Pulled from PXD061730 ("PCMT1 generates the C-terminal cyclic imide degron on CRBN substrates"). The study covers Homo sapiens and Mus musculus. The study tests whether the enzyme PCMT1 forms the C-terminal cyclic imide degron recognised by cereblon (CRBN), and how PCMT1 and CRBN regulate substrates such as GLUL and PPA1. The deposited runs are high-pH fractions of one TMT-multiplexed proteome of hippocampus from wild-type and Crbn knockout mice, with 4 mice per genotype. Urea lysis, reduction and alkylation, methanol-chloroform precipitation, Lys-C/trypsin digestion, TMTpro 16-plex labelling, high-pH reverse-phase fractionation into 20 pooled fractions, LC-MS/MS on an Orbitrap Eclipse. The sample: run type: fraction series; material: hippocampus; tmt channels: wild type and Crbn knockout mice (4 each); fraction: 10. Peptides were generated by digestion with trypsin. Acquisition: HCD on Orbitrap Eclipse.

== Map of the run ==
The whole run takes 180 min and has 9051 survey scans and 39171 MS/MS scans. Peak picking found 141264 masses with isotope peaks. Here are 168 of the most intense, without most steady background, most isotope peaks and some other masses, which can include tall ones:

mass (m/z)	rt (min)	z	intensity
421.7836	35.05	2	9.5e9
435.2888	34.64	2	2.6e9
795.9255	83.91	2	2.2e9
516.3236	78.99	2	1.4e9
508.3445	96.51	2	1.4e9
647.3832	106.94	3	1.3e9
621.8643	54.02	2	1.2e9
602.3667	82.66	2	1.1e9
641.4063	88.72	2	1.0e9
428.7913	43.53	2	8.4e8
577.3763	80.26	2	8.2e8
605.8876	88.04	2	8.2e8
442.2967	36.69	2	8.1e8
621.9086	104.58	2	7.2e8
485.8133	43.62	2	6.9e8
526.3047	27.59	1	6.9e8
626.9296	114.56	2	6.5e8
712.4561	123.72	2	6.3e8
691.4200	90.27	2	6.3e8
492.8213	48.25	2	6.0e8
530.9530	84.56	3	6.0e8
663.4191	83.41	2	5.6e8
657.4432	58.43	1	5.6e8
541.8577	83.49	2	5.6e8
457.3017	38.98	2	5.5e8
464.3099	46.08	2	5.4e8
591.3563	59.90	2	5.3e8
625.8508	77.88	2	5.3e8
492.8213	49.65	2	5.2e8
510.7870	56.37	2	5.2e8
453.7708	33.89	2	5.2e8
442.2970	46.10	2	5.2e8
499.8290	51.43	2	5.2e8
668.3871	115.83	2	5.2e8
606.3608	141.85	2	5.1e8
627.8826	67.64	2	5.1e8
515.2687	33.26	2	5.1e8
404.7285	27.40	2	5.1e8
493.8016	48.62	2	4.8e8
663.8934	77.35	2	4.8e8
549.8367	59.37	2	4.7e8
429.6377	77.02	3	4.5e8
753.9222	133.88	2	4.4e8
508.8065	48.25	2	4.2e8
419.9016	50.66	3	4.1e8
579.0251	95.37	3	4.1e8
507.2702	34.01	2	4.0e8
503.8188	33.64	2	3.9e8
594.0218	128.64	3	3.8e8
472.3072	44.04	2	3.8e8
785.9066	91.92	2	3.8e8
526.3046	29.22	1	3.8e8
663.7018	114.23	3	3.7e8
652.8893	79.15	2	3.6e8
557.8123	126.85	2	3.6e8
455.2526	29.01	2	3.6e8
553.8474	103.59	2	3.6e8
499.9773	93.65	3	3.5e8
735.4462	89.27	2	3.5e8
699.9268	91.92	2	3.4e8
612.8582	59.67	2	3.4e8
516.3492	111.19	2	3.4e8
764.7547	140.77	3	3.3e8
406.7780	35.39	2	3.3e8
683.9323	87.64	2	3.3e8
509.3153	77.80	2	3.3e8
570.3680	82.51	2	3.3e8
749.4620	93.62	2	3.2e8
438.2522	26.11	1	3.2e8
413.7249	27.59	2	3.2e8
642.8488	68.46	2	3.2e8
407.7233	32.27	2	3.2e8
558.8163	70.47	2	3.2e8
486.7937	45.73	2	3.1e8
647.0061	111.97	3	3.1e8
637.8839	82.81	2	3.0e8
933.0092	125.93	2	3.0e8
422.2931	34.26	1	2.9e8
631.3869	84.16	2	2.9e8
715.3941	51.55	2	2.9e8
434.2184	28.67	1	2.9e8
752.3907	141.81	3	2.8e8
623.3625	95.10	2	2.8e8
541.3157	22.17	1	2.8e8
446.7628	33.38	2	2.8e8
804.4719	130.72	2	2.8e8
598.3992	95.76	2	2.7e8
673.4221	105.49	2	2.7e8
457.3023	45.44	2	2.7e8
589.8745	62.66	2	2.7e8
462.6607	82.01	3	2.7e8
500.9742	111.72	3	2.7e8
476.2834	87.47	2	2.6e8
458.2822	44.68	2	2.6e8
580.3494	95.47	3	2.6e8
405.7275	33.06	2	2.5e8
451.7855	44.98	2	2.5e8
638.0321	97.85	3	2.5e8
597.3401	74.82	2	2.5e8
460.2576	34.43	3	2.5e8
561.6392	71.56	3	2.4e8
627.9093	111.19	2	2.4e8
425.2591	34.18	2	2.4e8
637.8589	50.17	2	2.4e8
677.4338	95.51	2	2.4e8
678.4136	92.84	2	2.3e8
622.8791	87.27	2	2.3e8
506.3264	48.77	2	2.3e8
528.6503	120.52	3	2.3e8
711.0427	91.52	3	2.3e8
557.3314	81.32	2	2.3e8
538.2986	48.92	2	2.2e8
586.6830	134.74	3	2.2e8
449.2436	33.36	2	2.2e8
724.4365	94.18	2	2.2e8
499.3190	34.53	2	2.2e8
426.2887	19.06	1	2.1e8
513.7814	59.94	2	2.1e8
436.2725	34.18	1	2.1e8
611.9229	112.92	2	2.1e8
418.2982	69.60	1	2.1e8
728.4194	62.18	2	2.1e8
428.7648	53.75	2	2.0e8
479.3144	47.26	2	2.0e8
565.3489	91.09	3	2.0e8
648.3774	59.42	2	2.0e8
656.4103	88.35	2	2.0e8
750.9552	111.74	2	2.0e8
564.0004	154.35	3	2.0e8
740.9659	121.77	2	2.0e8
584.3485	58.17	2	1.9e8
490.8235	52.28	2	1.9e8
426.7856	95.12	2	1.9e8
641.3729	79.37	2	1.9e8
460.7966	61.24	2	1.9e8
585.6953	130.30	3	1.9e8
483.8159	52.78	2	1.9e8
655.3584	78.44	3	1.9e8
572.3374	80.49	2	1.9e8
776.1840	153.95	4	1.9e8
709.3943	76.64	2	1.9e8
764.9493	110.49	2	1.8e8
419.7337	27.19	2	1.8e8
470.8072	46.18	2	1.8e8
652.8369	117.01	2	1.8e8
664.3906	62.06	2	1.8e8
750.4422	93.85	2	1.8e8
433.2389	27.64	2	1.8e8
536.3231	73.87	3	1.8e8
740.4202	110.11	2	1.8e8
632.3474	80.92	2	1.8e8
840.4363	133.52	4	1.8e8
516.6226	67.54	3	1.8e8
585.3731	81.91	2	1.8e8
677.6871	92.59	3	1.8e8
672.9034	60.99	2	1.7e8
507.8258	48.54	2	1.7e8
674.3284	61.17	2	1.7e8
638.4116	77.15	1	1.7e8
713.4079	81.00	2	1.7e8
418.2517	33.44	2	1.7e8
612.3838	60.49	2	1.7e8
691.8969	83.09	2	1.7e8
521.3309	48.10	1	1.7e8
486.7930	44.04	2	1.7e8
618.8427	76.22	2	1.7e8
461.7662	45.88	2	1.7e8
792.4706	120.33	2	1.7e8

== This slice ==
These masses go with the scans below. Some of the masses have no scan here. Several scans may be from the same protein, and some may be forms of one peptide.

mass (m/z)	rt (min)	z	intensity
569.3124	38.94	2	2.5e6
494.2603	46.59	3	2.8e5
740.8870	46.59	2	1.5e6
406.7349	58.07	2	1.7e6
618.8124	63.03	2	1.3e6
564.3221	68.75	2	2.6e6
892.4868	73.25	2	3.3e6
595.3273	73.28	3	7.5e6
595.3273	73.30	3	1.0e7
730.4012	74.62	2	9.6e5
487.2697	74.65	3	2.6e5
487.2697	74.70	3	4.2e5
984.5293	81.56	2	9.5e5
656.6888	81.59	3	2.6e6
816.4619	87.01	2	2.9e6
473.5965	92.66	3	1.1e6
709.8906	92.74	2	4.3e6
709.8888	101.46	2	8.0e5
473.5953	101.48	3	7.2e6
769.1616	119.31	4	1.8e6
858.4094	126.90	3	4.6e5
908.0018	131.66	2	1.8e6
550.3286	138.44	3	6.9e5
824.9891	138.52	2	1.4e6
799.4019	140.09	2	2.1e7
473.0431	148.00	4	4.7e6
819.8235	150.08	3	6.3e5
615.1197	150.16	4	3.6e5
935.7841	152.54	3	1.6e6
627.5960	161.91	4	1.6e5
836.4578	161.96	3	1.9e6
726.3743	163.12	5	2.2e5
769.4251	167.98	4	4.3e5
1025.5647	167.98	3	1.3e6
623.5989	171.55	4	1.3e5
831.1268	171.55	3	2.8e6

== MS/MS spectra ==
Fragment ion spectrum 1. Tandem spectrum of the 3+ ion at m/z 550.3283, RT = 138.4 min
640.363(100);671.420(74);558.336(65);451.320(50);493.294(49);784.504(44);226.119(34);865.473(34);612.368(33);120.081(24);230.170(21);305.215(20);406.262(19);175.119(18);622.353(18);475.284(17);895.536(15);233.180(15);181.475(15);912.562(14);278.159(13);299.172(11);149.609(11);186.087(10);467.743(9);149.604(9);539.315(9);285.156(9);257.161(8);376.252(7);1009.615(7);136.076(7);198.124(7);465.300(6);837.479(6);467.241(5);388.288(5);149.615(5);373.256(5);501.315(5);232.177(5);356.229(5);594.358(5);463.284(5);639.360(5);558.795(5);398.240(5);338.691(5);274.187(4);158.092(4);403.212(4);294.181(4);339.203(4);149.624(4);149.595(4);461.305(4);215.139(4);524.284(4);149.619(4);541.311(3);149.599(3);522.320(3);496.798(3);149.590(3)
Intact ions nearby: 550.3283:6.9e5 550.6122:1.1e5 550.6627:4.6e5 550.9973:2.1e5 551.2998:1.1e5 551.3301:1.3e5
Fragment matches: 640.363 b3; 671.420 y6; 558.336 y5; 493.294 b2; 784.504 y7; 226.119 int PQ; 865.473 b5; 612.368 a3; 120.081 F immonium; 305.215 tag ion; 406.262 b1; 175.119 y1; 475.284 b2-H2O; 895.536 y8-NH3; 912.562 y8; 299.172 int LGQ; 186.087 int GQ; 285.156 int GQV; 257.161 y2-NH3; 1009.615 y9; 198.124 int PQ-CO; 465.300 a2; 837.479 a5; 373.256 y3; 501.315 y4; 356.229 y3-NH3; 398.240 int LGQV; 274.187 y2; 158.092 y1-NH3; 339.203 int PQI; 541.311 y5-NH3; 496.798 y9-NH3²⁺
Assignment: (+304.21)-TSFPQILGQVVR
Confidence in the match: 99%

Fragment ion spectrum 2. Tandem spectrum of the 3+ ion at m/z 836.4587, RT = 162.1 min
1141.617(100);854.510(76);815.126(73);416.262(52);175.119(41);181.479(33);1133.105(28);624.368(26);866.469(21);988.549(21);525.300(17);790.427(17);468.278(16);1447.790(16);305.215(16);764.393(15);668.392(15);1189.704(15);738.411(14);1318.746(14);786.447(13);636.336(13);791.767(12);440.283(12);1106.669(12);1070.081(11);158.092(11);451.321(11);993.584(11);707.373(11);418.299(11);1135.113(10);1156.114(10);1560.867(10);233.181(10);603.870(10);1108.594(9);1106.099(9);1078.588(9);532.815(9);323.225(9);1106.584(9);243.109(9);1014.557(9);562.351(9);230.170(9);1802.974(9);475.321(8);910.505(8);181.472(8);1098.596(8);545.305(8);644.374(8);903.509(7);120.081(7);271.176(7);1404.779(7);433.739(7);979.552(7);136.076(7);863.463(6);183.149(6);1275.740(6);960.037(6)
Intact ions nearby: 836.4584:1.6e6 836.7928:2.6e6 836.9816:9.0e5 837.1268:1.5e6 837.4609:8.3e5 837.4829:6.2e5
Fragment matches: 854.510 y8; 815.126 p-CH4SO³⁺; 416.262 y4; 175.119 y1; 624.368 b3; 866.469 b5; 525.300 b2; 468.278 b1; 305.215 tag ion; 738.411 b4; 440.283 a1; 1106.669 y10-NH3; 158.092 y1-NH3; 993.584 y9-NH3; 1108.594 b7; 562.351 y10²⁺; 545.305 y5; 644.374 y6; 271.176 y2-NH3; 979.552 b6; 136.076 Y immonium
Assignment: (+304.21)-YGVNQLEEM(+15.99)LRPLVEAGLR
Confidence in the match: 99%

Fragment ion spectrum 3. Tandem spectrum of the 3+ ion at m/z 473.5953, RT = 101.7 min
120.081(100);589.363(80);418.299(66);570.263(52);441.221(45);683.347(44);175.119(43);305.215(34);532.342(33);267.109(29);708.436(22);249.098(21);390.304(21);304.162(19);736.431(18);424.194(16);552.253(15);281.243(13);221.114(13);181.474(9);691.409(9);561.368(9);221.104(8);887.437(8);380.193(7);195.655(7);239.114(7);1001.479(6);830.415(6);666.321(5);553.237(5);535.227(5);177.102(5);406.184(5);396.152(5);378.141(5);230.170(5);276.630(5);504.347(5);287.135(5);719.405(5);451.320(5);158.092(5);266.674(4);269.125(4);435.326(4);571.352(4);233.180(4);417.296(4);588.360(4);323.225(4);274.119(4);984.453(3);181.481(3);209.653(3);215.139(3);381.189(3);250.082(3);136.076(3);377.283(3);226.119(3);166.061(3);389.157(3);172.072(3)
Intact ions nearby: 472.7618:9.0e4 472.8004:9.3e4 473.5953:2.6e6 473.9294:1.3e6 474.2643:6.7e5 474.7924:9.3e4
Fragment matches: 120.081 F immonium; 589.363 b3; 418.299 b1; 570.263 y4; 441.221 y3; 683.347 y5; 175.119 y1; 305.215 tag ion; 532.342 b2; 267.109 int EH; 708.436 a4; 249.098 int EH-H2O; 390.304 a1; 304.162 y2; 736.431 b4; 424.194 y3-NH3; 552.253 y4-H2O; 221.114 y3²⁺; 561.368 a3; 887.437 y7; 380.193 int LEH; 239.114 int EH-CO; 1001.479 y8; 830.415 y6; 666.321 y5-NH3; 553.237 y4-NH3; 396.152 int EHE; 378.141 int EHE-H2O; 276.630 y4-H2O²⁺; 504.347 a2; 287.135 y2-NH3; 719.405 b4-NH3; 158.092 y1-NH3; 571.352 b3-H2O; 984.453 y8-NH3; 172.072 int NG
Assignment: (+304.21)-LNGFLEHER
Confidence in the match: 99%

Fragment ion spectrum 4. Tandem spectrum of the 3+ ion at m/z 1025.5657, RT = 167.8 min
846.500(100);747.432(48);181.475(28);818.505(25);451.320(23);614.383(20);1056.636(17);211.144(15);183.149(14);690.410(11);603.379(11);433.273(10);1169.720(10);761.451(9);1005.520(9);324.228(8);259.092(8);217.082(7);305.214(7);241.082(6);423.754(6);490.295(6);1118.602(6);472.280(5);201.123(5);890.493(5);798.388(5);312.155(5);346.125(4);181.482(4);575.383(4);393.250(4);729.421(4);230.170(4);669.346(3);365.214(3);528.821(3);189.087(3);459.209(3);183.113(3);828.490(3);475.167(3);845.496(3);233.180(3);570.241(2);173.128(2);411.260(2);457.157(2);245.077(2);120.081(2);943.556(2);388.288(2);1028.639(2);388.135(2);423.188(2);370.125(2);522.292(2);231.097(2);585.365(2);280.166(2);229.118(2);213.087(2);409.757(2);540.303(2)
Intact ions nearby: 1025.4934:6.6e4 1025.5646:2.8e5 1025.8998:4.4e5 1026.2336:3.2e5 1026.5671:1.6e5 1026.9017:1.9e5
Fragment matches: 846.500 b6; 747.432 b5; 818.505 a6; 451.320 y1; 614.383 y2; 1056.636 b8; 211.144 int PI; 183.149 int PI-CO; 690.410 b4; 603.379 b3; 433.273 b1; 1169.720 b9; 761.451 y3; 1005.520 y5; 324.228 int PIL; 259.092 int EE; 217.082 int SE; 305.214 tag ion; 241.082 int EE-H2O; 490.295 b2; 1118.602 y6; 472.280 b2-H2O; 201.123 int LS; 890.493 y4; 346.125 int SEE; 575.383 a3; 729.421 b5-H2O; 669.346 int PILSEE; 189.087 int SE-CO; 459.209 int LSEE; 183.113 int LS-H2O; 828.490 b6-H2O; 475.167 int SEEE; 173.128 int LS-CO; 411.260 int PILS; 245.077 int DE; 120.081 F immonium; 943.556 b7; 1028.639 a8; 388.135 int EEE; 370.125 int EEE-H2O; 231.097 int EE-CO; 585.365 b3-H2O; 229.118 int LD; 540.303 int PILSE
Assignment: (+304.21)-QGLSGVPILSEEELSLLDEFYK(+304.21)
Confidence in the match: 99%

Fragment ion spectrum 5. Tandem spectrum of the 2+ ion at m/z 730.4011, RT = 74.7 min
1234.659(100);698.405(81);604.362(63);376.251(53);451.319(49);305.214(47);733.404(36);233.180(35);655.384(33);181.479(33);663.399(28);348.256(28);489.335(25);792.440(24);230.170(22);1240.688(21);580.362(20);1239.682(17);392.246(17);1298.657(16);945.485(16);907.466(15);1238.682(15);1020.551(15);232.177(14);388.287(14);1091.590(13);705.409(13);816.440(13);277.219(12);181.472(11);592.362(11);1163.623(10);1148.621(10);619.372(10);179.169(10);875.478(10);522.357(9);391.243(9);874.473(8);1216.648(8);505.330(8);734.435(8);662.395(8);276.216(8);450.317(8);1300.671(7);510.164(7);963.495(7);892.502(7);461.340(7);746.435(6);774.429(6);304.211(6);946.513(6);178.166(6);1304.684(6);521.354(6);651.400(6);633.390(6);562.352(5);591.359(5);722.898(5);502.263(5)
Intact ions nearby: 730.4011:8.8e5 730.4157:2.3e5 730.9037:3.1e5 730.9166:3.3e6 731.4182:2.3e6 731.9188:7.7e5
Fragment matches: 698.405 p-CH4SO²⁺; 604.362 b3; 376.251 b1; 451.319 y1; 305.214 tag ion; 733.404 b4; 663.399 y3-CH4SO; 348.256 a1; 489.335 b2; 792.440 y4-CH4SO; 580.362 y2; 945.485 b6-CH4SO; 907.466 y5-CH4SO; 1020.551 y6-CH4SO; 705.409 a4; 816.440 b5-CH4SO; 461.340 a2; 562.352 y2-H2O
Assignment: (+304.21)-ALDEM(+15.99)EK(+304.21)
Confidence in the match: 99%

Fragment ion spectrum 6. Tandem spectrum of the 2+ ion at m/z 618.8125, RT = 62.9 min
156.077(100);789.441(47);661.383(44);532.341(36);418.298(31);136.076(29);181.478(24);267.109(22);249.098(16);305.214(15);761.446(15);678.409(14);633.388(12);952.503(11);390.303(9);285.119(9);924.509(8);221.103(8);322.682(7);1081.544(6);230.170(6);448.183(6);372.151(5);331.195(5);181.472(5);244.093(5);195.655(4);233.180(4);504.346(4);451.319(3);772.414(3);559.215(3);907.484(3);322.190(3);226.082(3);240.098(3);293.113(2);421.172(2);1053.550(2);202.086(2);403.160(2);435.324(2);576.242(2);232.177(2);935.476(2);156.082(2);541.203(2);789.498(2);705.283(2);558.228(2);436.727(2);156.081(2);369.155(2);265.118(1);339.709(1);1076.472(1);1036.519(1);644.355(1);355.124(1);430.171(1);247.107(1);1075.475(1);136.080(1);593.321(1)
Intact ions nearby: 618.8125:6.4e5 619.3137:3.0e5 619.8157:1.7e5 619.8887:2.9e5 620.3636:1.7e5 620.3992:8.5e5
Fragment matches: 156.077 y1; 789.441 b4; 661.383 b3; 532.341 b2; 418.298 b1; 136.076 Y immonium; 267.109 y2-H2O; 305.214 tag ion; 761.446 a4; 633.388 a3; 952.503 b5; 390.303 a1; 285.119 y2; 924.509 a5; 1081.544 b6; 448.183 y3; 372.151 int NEQ; 244.093 int NE; 504.346 a2; 772.414 b4-NH3; 559.215 y4-NH3; 226.082 int NE-H2O; 293.113 int YE; 421.172 int EQY; 1053.550 a6; 403.160 int EQY-H2O; 576.242 y4; 935.476 b5-NH3; 705.283 y5; 558.228 y4-H2O; 265.118 int YE-CO; 644.355 b3-NH3; 430.171 y3-H2O
Assignment: (+304.21)-LNEQYEH
Confidence in the match: 99%

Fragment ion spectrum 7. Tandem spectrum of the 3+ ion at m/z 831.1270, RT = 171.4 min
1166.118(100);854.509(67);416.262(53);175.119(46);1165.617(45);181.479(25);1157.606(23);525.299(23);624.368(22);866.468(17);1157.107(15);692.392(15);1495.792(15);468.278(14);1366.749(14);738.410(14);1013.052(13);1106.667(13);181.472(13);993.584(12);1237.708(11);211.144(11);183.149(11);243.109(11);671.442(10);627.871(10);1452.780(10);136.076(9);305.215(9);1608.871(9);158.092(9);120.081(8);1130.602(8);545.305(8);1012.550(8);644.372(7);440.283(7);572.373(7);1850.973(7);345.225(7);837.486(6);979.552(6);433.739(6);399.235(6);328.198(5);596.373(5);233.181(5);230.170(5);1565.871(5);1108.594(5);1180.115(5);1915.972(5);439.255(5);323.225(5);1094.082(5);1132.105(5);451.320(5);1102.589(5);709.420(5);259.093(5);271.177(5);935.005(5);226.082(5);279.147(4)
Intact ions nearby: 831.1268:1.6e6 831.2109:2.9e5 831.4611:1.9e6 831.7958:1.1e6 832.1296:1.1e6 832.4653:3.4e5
Against scan 2, this peptide measures about 16.00 Da lighter. Recurring here: scan 2's b5, b6, b7, y1, y4, y5, y6 and y8.
Fragment matches: 854.509 y8; 416.262 y4; 175.119 y1; 525.299 b2; 624.368 b3; 866.468 b5; 692.392 y12²⁺; 1495.792 y13-NH3; 468.278 b1; 1366.749 y12-NH3; 738.410 b4; 1013.052 y18²⁺ isotope; 1106.667 y10-NH3; 993.584 y9-NH3; 1237.708 y11-NH3; 211.144 int PL; 183.149 int PL-CO; 243.109 int NQ; 627.871 y11²⁺; 136.076 Y immonium; 305.215 tag ion; 1608.871 y14-NH3; 158.092 y1-NH3; 545.305 y5; 1012.550 y18²⁺; 644.372 y6; 440.283 a1; 1850.973 y16-NH3; 345.225 y3; 837.486 y8-NH3; 979.552 b6; 399.235 y4-NH3; 328.198 y3-NH3; 596.373 a3; 1108.594 b7; 439.255 int PLVE; 1094.082 b17-NH3²⁺; 1102.589 b17²⁺; 259.093 int EE; 271.177 y2-NH3
Assignment: (+304.21)-YGVNQLEEMLRPLVEAGLR
Confidence in the match: 99%

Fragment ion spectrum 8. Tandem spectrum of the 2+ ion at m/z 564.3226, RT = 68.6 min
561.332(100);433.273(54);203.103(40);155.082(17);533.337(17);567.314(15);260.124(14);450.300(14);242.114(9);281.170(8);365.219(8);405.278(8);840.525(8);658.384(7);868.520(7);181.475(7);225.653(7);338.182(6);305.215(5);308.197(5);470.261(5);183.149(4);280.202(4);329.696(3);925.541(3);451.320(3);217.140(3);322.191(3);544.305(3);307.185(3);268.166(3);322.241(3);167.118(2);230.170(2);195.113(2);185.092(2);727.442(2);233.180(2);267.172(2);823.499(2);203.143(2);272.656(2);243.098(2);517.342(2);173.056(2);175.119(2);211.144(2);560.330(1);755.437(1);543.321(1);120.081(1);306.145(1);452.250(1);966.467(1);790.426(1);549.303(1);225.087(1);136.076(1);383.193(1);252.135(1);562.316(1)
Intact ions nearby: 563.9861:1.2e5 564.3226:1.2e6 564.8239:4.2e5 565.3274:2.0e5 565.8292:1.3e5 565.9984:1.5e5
Fragment matches: 561.332 b2; 433.273 b1; 203.103 y2; 155.082 int GP; 533.337 a2; 567.314 y6; 260.124 y3; 242.114 y3-H2O; 365.219 int PPLG; 405.278 a1; 840.525 a5; 658.384 b3; 868.520 b5; 305.215 tag ion; 308.197 int PPL; 470.261 y5; 183.149 int PL-CO; 925.541 b6; 544.305 b2-NH3; 268.166 int PLG; 167.118 int PP-CO; 195.113 int PP; 185.092 y2-H2O; 727.442 a4; 211.144 int PL; 755.437 b4; 543.321 b2-H2O; 452.250 y5-H2O; 549.303 y6-H2O
Assignment: (+304.21)-QQPPLGPS
Confidence in the match: 99%

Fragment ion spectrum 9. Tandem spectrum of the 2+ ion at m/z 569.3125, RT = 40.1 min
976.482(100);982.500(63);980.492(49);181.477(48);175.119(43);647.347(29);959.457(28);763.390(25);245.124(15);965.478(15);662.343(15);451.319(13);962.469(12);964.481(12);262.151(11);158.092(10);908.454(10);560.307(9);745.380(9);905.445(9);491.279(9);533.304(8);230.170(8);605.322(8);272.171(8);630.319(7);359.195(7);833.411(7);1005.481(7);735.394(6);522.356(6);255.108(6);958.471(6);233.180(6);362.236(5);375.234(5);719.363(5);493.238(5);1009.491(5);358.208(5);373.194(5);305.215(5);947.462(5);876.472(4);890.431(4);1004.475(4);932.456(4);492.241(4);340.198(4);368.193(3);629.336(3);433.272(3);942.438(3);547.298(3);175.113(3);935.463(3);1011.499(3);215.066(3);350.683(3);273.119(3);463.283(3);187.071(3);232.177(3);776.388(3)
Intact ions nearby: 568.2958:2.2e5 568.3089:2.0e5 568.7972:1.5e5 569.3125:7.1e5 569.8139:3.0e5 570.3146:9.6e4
Fragment matches: 175.119 y1; 647.347 y6; 763.390 b5; 245.124 y2-NH3; 662.343 b4; 262.151 y2; 158.092 y1-NH3; 560.307 p-H2O²⁺; 745.380 b5-H2O; 491.279 b2; 533.304 y5; 605.322 b3; 630.319 y6-NH3; 359.195 int GTLS; 735.394 a5; 255.108 int NGT-H2O; 362.236 b1; 375.234 y3; 358.208 y3-NH3; 305.215 tag ion; 876.472 b6; 629.336 y6-H2O; 273.119 int NGT; 463.283 a2; 776.388 y7
Assignment: (+304.21)-GENGTLSR
Confidence in the match: 99%

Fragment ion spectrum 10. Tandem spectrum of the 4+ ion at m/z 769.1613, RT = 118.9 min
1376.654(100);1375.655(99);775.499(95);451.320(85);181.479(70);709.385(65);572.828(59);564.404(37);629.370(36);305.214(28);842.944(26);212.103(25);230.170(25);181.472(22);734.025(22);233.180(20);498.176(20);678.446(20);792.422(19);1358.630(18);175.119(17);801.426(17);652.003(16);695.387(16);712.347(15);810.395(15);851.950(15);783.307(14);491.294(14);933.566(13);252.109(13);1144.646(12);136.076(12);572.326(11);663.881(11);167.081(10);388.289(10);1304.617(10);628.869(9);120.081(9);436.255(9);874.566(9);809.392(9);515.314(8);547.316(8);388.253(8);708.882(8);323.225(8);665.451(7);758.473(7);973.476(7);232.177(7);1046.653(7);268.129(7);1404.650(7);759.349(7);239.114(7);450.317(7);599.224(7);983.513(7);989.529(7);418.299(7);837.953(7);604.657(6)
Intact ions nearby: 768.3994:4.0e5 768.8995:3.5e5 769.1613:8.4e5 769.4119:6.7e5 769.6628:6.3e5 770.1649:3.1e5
Fragment matches: 775.499 y4; 451.320 y1; 709.385 b6²⁺; 572.828 b4²⁺; 564.404 y2; 629.370 b5²⁺; 305.214 tag ion; 842.944 b9-H2O²⁺; 212.103 int PN; 734.025 b13³⁺; 498.176 int HNMD; 678.446 y3; 792.422 b8-H2O²⁺; 801.426 b8²⁺; 652.003 b11³⁺; 851.950 b9²⁺; 252.109 int HN; 1144.646 b4; 136.076 Y immonium; 874.566 y5; 515.314 b3²⁺; 388.253 y4²⁺; 758.473 y4-NH3; 239.114 int TH
Assignment: (+304.21)-K(+304.21)YEDIC(+57.02)PSTHNMDVPNIK(+304.21)
Confidence in the match: 99%

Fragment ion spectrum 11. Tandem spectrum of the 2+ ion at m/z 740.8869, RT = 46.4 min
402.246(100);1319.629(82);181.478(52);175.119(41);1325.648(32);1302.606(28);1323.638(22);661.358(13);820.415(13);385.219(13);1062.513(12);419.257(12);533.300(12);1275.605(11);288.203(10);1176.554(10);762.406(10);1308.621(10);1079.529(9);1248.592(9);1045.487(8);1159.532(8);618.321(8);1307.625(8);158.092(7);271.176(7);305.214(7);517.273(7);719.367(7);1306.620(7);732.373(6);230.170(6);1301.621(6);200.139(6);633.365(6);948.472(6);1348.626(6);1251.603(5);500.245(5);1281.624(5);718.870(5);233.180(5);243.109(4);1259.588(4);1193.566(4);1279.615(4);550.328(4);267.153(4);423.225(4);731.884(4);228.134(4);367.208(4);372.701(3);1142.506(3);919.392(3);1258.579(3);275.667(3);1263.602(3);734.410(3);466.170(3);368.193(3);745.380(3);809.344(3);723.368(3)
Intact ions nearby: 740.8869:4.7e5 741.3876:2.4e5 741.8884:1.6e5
Fragment matches: 402.246 y3; 175.119 y1; 661.358 b3; 820.415 y7; 385.219 y3-NH3; 1062.513 y9; 419.257 b1; 533.300 b2; 288.203 y2; 1176.554 b8-NH3; 762.406 b4; 1079.529 b7; 1045.487 y9-NH3; 618.321 y5; 158.092 y1-NH3; 271.176 y2-NH3; 305.214 tag ion; 517.273 y4; 719.367 y6; 732.373 p-NH3²⁺; 200.139 int NL-CO; 633.365 a3; 948.472 y8; 500.245 y4-NH3; 243.109 int NQ; 1193.566 b8; 731.884 p-H2O²⁺; 228.134 int NL; 734.410 a4; 745.380 b4-NH3
Assignment: (+304.21)-NNQTTTDNLR
Confidence in the match: 99%

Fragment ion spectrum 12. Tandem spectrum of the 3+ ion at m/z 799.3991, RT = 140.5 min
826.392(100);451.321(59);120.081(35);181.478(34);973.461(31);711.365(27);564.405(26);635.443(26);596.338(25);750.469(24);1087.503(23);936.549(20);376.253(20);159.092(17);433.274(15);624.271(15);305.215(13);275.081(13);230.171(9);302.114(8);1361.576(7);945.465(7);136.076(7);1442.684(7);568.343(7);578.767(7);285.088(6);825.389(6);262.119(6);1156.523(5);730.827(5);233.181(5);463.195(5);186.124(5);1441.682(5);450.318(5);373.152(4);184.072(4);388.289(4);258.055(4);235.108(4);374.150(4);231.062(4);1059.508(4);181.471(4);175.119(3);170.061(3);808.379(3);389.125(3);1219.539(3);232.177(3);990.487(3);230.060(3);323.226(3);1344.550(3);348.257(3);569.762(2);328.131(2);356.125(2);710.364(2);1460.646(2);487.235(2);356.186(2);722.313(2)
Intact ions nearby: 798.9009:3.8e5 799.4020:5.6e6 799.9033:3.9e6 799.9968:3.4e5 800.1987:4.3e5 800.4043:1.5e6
Fragment matches: 826.392 b5; 451.321 y1; 120.081 F immonium; 973.461 b6; 711.365 b4; 564.405 y2; 635.443 y3; 596.338 b3; 750.469 y4; 1087.503 b7; 936.549 y5; 376.253 b1; 159.092 W immonium; 433.274 b2; 305.215 tag ion; 275.081 int NC(+57.02); 302.114 int WD; 1361.576 b9; 945.465 a6; 136.076 Y immonium; 568.343 a3; 262.119 int FN; 373.152 int WDA; 374.150 int C(+57.02)NV; 231.062 int DD; 1059.508 a7; 808.379 b5-H2O; 389.125 int NC(+57.02)N; 1344.550 b9-NH3; 348.257 a1; 1460.646 b10
Assignment: (+304.21)-AGYDDFNC(+57.02)NVWDALK(+304.21)
Confidence in the match: 99%

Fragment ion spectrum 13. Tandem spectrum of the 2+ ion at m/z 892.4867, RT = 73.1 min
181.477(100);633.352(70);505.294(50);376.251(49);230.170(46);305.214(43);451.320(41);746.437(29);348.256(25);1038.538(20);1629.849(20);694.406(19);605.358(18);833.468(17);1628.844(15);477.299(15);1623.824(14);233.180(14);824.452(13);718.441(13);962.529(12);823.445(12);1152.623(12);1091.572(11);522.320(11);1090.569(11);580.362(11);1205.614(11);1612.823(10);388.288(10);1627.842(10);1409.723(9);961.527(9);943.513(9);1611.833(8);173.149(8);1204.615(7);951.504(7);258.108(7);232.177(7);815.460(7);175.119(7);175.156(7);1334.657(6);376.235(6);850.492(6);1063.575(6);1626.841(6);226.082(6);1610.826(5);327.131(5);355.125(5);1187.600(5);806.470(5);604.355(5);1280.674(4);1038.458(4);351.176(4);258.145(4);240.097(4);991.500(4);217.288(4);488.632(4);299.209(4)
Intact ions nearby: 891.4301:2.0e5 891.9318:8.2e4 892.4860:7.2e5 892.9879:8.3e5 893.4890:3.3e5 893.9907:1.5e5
Fragment matches: 633.352 b3; 505.294 b2; 376.251 b1; 305.214 tag ion; 451.320 y1; 746.437 b4; 348.256 a1; 1038.538 y6; 694.406 y3; 605.358 a3; 833.468 b5; 477.299 a2; 718.441 a4; 823.445 y4; 1091.572 b7 isotope; 1090.569 b7; 580.362 y2; 1205.614 b8 isotope; 961.527 b6; 943.513 b6-H2O; 1204.615 b8; 951.504 y5; 258.108 int EQ; 815.460 b5-H2O; 240.097 int EQ-H2O
Assignment: (+304.21)-AEQLSQENEK(+304.21)
Confidence in the match: 99%

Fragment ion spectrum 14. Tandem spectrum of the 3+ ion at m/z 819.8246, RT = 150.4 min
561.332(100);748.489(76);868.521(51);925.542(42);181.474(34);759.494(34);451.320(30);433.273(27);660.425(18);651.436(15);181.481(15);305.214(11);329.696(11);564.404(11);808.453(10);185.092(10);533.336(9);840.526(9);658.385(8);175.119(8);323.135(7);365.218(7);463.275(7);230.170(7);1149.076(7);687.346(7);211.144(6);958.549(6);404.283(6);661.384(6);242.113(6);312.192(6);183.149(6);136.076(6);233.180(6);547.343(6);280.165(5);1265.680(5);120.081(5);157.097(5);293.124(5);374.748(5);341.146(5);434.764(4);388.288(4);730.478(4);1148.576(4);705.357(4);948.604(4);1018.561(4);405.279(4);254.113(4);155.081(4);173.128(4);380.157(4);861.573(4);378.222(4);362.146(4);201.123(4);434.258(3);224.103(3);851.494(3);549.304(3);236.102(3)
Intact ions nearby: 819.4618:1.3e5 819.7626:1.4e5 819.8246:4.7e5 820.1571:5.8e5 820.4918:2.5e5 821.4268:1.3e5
Compared with scan 8, the neutral mass is about 1329.82 Da heavier. Shared peaks include that scan's b1, b2, b3, b5 and b6.
Fragment matches: 561.332 b2; 748.489 y4; 868.521 b5; 925.542 b6; 451.320 y1; 433.273 b1; 651.436 y3; 305.214 tag ion; 564.404 y2; 185.092 int PS; 533.336 a2; 840.526 a5; 658.385 b3; 365.218 int PPLG; 211.144 int PL; 242.113 int GPS; 183.149 int PL-CO; 1265.680 b10-H2O; 157.097 int PS-CO; 374.748 y4²⁺; 730.478 y4-H2O; 948.604 y6; 405.279 a1; 155.081 int GP; 173.128 int SL-CO; 861.573 y5; 201.123 int SL; 224.103 int GPS-H2O; 851.494 b5-NH3; 549.304 int PPLGPS
Assignment: (+304.21)-QQPPLGPSSSLLSLPSLK(+304.21)
Confidence in the match: 99%

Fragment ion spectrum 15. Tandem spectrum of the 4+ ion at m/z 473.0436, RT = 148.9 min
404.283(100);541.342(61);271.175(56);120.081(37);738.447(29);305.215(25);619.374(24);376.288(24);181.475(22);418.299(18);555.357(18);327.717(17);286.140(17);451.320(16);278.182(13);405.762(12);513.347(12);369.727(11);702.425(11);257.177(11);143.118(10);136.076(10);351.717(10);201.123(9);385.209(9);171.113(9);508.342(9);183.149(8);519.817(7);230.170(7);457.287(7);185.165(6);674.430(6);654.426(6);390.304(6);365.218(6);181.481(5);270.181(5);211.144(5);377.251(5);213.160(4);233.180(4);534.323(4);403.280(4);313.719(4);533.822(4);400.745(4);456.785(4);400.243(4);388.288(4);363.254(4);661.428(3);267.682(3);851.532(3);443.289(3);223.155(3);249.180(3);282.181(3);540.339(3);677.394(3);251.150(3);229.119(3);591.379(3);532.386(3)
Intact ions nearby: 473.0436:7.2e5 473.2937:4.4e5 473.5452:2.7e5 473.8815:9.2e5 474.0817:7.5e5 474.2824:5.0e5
Fragment matches: 404.283 b1; 541.342 b2; 271.175 b2²⁺; 120.081 F immonium; 738.447 y4; 305.215 tag ion; 376.288 a1; 327.717 b3²⁺; 286.140 int GID; 451.320 y1; 405.762 b5²⁺; 513.347 a2; 369.727 y4²⁺; 143.118 int GI-CO; 201.123 int ID-CO; 385.209 int VGID; 171.113 int GI; 508.342 y2; 519.817 b7²⁺; 185.165 int LV-CO; 654.426 b3; 270.181 int LVG; 377.251 b4²⁺; 213.160 int LV; 851.532 y5; 223.155 int HL-CO; 251.150 int HL; 229.119 int ID; 591.379 y3
Assignment: (+304.21)-VHLVGIDIFT(-18.01)GK(+304.21)
Confidence in the match: 90%

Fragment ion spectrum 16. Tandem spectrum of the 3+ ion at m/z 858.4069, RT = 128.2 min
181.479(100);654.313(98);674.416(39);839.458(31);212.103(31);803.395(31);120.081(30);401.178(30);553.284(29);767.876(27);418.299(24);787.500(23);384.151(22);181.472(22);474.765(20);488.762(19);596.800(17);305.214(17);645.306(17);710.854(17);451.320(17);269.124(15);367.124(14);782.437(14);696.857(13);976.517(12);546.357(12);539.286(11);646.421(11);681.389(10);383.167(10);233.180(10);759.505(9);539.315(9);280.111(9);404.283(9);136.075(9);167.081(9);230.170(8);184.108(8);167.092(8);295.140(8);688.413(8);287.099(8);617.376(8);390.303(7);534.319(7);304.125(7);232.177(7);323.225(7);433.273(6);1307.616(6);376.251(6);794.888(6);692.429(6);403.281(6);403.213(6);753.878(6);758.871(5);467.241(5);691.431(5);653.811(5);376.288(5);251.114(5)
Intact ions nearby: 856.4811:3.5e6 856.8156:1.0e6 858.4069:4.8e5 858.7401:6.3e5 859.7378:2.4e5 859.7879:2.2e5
Fragment matches: 654.313 b9²⁺; 839.458 b5; 212.103 int PN; 803.395 b12²⁺; 120.081 F immonium; 401.178 y4; 553.284 b7²⁺; 767.876 b11²⁺; 384.151 y4-NH3; 488.762 b6²⁺; 596.800 b8²⁺; 305.214 tag ion; 645.306 b9-H2O²⁺; 710.854 b10²⁺; 269.124 int PNG; 782.437 b4; 976.517 b6; 681.389 b3; 383.167 y4-H2O; 184.108 int PN-CO; 287.099 y3-NH3; 534.319 b2; 304.125 y3; 433.273 b1; 1307.616 b9; 794.888 b12-NH3²⁺; 758.871 b11-H2O²⁺
Assignment: (+304.21)-QTFTGHESDINAIC(+57.02)FFPNGN
Confidence in the match: 99%

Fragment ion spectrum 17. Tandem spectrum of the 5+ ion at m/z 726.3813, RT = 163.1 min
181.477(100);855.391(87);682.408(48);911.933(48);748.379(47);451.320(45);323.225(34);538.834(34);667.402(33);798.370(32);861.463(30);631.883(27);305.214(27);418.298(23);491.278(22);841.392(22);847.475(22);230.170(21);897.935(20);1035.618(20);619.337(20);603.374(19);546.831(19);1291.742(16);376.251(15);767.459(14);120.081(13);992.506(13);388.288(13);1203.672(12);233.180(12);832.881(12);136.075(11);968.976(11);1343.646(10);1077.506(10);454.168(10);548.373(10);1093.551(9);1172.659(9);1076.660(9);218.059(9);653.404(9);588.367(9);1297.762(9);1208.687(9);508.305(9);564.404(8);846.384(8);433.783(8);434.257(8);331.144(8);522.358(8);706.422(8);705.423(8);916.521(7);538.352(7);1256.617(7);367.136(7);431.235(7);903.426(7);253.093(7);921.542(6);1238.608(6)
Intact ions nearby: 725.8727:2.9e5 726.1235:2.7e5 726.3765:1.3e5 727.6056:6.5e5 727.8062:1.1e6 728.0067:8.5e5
Fragment matches: 855.391 b12²⁺; 911.933 b13²⁺; 748.379 b4; 798.370 b11²⁺; 861.463 b5; 305.214 tag ion; 491.278 b2; 619.337 b3; 376.251 b1; 120.081 F immonium; 992.506 b6; 136.075 Y immonium; 1343.646 b9; 454.168 int SHDN; 1093.551 b7; 846.384 b12-H2O²⁺; 331.144 int IC(+57.02)G; 1256.617 b8; 367.136 int HDN; 903.426 b13-NH3²⁺; 1238.608 b8-H2O
Assignment: (+304.21)-ADQELMTYSHDNIIC(+57.02)GITSVSFSK(+304.21)SGR selected as M+3
Confidence in the match: 90%

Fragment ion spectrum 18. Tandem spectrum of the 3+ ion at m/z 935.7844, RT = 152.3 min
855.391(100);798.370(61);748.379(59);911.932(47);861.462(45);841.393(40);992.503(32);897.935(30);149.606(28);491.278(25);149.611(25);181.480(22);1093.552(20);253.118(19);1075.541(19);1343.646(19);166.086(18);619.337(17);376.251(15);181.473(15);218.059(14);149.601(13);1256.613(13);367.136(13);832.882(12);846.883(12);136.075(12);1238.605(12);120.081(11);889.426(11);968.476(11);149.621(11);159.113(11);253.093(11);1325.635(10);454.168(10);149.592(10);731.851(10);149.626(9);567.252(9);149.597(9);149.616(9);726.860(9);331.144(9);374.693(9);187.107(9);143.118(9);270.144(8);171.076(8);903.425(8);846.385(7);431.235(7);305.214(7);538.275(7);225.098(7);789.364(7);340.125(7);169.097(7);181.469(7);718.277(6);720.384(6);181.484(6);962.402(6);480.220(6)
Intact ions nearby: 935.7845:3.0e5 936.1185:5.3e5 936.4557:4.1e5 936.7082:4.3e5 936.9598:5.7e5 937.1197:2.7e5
Fragment matches: 855.391 b12²⁺; 798.370 b11²⁺; 748.379 b4; 911.932 b13²⁺; 861.462 b5; 992.503 b6; 491.278 b2; 1093.552 b7; 253.118 y2; 1075.541 b7-H2O; 1343.646 b9; 166.086 y1; 619.337 b3; 376.251 b1; 218.059 int C(+57.02)G; 1256.613 b8; 367.136 int HDN; 846.883 b12-NH3²⁺; 136.075 Y immonium; 1238.605 b8-H2O; 120.081 F immonium; 968.476 b14²⁺; 159.113 int SV-CO; 253.093 int HD; 1325.635 y12; 454.168 int SHDN; 731.851 y13²⁺; 331.144 int IC(+57.02)G; 187.107 int SV; 903.425 b13-NH3²⁺; 846.385 b12-H2O²⁺; 305.214 tag ion; 225.098 int SH; 789.364 b11-H2O²⁺; 340.125 int SHD; 169.097 int SV-H2O; 720.384 a4; 480.220 int HDNI
Assignment: (+304.21)-ADQELMTYSHDNIIC(+57.02)GITSVSF
Confidence in the match: 99%

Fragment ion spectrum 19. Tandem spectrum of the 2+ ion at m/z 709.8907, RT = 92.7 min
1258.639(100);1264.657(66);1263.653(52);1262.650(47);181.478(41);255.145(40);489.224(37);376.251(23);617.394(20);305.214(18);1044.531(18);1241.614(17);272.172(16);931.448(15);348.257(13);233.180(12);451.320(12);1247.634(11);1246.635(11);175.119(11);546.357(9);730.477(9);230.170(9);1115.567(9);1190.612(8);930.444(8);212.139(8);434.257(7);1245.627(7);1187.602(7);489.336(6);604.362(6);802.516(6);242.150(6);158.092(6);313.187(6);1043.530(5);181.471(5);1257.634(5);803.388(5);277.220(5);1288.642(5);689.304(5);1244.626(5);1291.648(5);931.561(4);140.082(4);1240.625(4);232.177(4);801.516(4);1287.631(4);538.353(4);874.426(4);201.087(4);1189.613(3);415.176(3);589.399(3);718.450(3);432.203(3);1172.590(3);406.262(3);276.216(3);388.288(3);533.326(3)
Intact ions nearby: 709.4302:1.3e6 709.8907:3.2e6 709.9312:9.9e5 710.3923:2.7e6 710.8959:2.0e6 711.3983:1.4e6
Fragment matches: 255.145 y2-NH3; 489.224 y4; 376.251 b1; 617.394 b4; 305.214 tag ion; 272.172 y2; 348.257 a1; 175.119 y1; 546.357 b3; 730.477 b5; 930.444 y9; 489.336 b2; 242.150 int LGA; 158.092 y1-NH3; 313.187 int GALA; 1043.530 y10; 689.304 y6; 801.516 b6; 415.176 y3-NH3; 589.399 a4; 432.203 y3
Assignment: (+304.21)-ALGALAEGC(+57.02)PR
Confidence in the match: 99%

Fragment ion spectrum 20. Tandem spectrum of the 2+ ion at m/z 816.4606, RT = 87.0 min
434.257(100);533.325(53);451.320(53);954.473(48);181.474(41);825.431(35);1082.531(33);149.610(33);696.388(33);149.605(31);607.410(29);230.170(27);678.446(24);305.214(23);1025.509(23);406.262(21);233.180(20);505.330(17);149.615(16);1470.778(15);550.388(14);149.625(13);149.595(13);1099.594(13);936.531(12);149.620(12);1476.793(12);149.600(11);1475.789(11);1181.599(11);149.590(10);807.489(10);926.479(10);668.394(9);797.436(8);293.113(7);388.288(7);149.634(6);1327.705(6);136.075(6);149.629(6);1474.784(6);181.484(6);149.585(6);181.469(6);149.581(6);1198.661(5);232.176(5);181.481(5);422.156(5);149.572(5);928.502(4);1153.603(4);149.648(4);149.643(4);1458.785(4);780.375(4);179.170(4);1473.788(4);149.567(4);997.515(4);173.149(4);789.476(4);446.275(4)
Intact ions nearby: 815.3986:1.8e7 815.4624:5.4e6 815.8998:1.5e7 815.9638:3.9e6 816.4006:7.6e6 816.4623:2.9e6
Fragment matches: 434.257 b1; 533.325 b2; 451.320 y1; 954.473 b5; 825.431 b4; 1082.531 b7; 696.388 b3; 607.410 y3; 678.446 y4; 305.214 tag ion; 1025.509 b6; 406.262 a1; 505.330 a2; 550.388 y2; 1099.594 y7; 936.531 y6; 1181.599 b8; 807.489 y5; 926.479 a5; 668.394 a3; 797.436 a4; 293.113 int YE; 136.075 Y immonium; 1198.661 y8; 422.156 int YEE; 1153.603 a8; 997.515 a6; 789.476 y5-H2O
Assignment: (+304.21)-EVYEEAGVK(+304.21)
Confidence in the match: 99%

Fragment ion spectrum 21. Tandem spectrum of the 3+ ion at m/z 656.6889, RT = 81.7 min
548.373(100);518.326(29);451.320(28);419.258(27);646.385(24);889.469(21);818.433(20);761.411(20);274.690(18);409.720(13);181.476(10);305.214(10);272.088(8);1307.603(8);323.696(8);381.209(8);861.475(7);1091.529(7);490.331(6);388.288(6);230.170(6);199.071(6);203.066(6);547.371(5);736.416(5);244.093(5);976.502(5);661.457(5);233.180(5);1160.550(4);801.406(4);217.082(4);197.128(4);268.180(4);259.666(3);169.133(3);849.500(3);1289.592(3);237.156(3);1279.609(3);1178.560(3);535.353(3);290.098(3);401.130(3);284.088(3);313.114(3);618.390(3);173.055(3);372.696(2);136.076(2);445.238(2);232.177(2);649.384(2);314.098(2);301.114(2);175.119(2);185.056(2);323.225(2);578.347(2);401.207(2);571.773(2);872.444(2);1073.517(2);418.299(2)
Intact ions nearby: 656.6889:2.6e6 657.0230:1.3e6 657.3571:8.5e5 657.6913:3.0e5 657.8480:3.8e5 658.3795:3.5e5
Fragment matches: 548.373 y2; 518.326 b2; 451.320 y1; 419.258 b1; 646.385 b3; 889.469 b6; 818.433 b5; 761.411 b4; 274.690 y2²⁺; 305.214 tag ion; 272.088 int SDS-H2O; 1307.603 b10; 861.475 a6; 1091.529 b8; 490.331 a2; 199.071 int SE-H2O; 203.066 int SD; 244.093 int QD; 976.502 b7; 661.457 y3; 1160.550 b9-H2O; 801.406 b5-NH3; 217.082 int SE; 1289.592 b10-H2O; 1279.609 a10; 1178.560 b9; 290.098 int SDS; 618.390 a3; 173.055 int DG; 301.114 int QDG; 185.056 int SD-H2O; 872.444 b6-NH3; 1073.517 b8-H2O
Assignment: (+304.21)-NVQDGASDSEIPK(+304.21)
Confidence in the match: 99%

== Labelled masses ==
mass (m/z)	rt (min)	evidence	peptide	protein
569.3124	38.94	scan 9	(+304.21)-GENGTLSR	Chp1
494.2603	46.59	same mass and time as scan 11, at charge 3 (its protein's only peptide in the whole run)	(+304.21)-NNQTTTDNLR	Cnot10 (rests on one peptide)
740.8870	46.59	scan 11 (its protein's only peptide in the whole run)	(+304.21)-NNQTTTDNLR	Cnot10 (rests on one peptide)
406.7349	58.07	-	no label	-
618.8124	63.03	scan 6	(+304.21)-LNEQYEH	Caprin1
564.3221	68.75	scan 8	(+304.21)-QQPPLGPS	Tbc1d10b
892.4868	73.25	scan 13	(+304.21)-AEQLSQENEK(+304.21)	Specc1
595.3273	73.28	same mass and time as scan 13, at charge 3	(+304.21)-AEQLSQENEK(+304.21)	Specc1
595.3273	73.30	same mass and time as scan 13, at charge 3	(+304.21)-AEQLSQENEK(+304.21)	Specc1
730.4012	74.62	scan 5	(+304.21)-ALDEM(+15.99)EK(+304.21)	Pspc1
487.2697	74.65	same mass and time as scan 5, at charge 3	(+304.21)-ALDEM(+15.99)EK(+304.21)	Pspc1
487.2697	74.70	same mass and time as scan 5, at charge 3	(+304.21)-ALDEM(+15.99)EK(+304.21)	Pspc1
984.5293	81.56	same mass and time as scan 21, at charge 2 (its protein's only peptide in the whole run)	(+304.21)-NVQDGASDSEIPK(+304.21)	Katnal1 (rests on one peptide)
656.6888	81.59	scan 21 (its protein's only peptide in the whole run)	(+304.21)-NVQDGASDSEIPK(+304.21)	Katnal1 (rests on one peptide)
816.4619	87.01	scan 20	(+304.21)-EVYEEAGVK(+304.21)	Nudt4 (or a close relative)
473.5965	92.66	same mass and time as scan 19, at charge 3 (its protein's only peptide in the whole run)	(+304.21)-ALGALAEGC(+57.02)PR	Fbxl15 (rests on one peptide)
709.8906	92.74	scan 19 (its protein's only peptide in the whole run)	(+304.21)-ALGALAEGC(+57.02)PR	Fbxl15 (rests on one peptide)
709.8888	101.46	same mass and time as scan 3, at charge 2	(+304.21)-LNGFLEHER	Specc1
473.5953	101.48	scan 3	(+304.21)-LNGFLEHER	Specc1
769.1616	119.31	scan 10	(+304.21)-K(+304.21)YEDIC(+57.02)PSTHNMDVPNIK(+304.21)	Eif5a (or a close relative)
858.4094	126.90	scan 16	(+304.21)-QTFTGHESDINAIC(+57.02)FFPNGN	Gnb1
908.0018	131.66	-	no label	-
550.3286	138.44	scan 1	(+304.21)-TSFPQILGQVVR	Pgap1
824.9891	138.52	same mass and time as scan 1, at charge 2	(+304.21)-TSFPQILGQVVR	Pgap1
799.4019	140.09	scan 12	(+304.21)-AGYDDFNC(+57.02)NVWDALK(+304.21)	Gnb1
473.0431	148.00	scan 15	(+304.21)-VHLVGIDIFT(-18.01)GK(+304.21)	Eif5a (or a close relative)
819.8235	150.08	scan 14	(+304.21)-QQPPLGPSSSLLSLPSLK(+304.21)	Tbc1d10b
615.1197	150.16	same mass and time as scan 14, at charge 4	(+304.21)-QQPPLGPSSSLLSLPSLK(+304.21)	Tbc1d10b
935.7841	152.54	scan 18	(+304.21)-ADQELMTYSHDNIIC(+57.02)GITSVSF	Gnb1
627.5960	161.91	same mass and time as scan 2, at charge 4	(+304.21)-YGVNQLEEM(+15.99)LRPLVEAGLR	Alad
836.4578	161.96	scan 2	(+304.21)-YGVNQLEEM(+15.99)LRPLVEAGLR	Alad
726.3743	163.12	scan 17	(+304.21)-ADQELMTYSHDNIIC(+57.02)GITSVSFSK(+304.21)SGR selected as M+3	Gnb1
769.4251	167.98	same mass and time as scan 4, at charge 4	(+304.21)-QGLSGVPILSEEELSLLDEFYK(+304.21)	Caprin1
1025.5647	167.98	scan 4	(+304.21)-QGLSGVPILSEEELSLLDEFYK(+304.21)	Caprin1
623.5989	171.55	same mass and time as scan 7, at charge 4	(+304.21)-YGVNQLEEMLRPLVEAGLR	Alad
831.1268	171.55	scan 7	(+304.21)-YGVNQLEEMLRPLVEAGLR	Alad

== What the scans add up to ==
- Scans 3 and 13: 2 peptides of Cytospin-B (Specc1, Q5SXY1). These scans cover residues 432-441 and 518-526 of its 1067 residues.
- Scans 4 and 6: 2 peptides of Caprin-1 (Caprin1, Q60865). These scans cover residues 168-189 and 201-207 of its 707 residues.
- Scans 8 and 14: 2 peptides of TBC1 domain family member 10B (Tbc1d10b, Q8BHL3). These scans cover residues 635-652 of its 798 residues.
- Scans 10 and 15: 2 peptides of Eukaryotic translation initiation factor 5A-1 (Eif5a, P63242). These scans cover residues 56-85 of its 154 residues. Each could also come from a close relative.
- Scans 12, 16, 17 and 18: 4 peptides of Guanine nucleotide-binding protein G(I)/G(S)/G(T) subunit beta-1 (Gnb1, P62874). These scans cover residues 220-239, 257-283 and 287-301 of its 340 residues.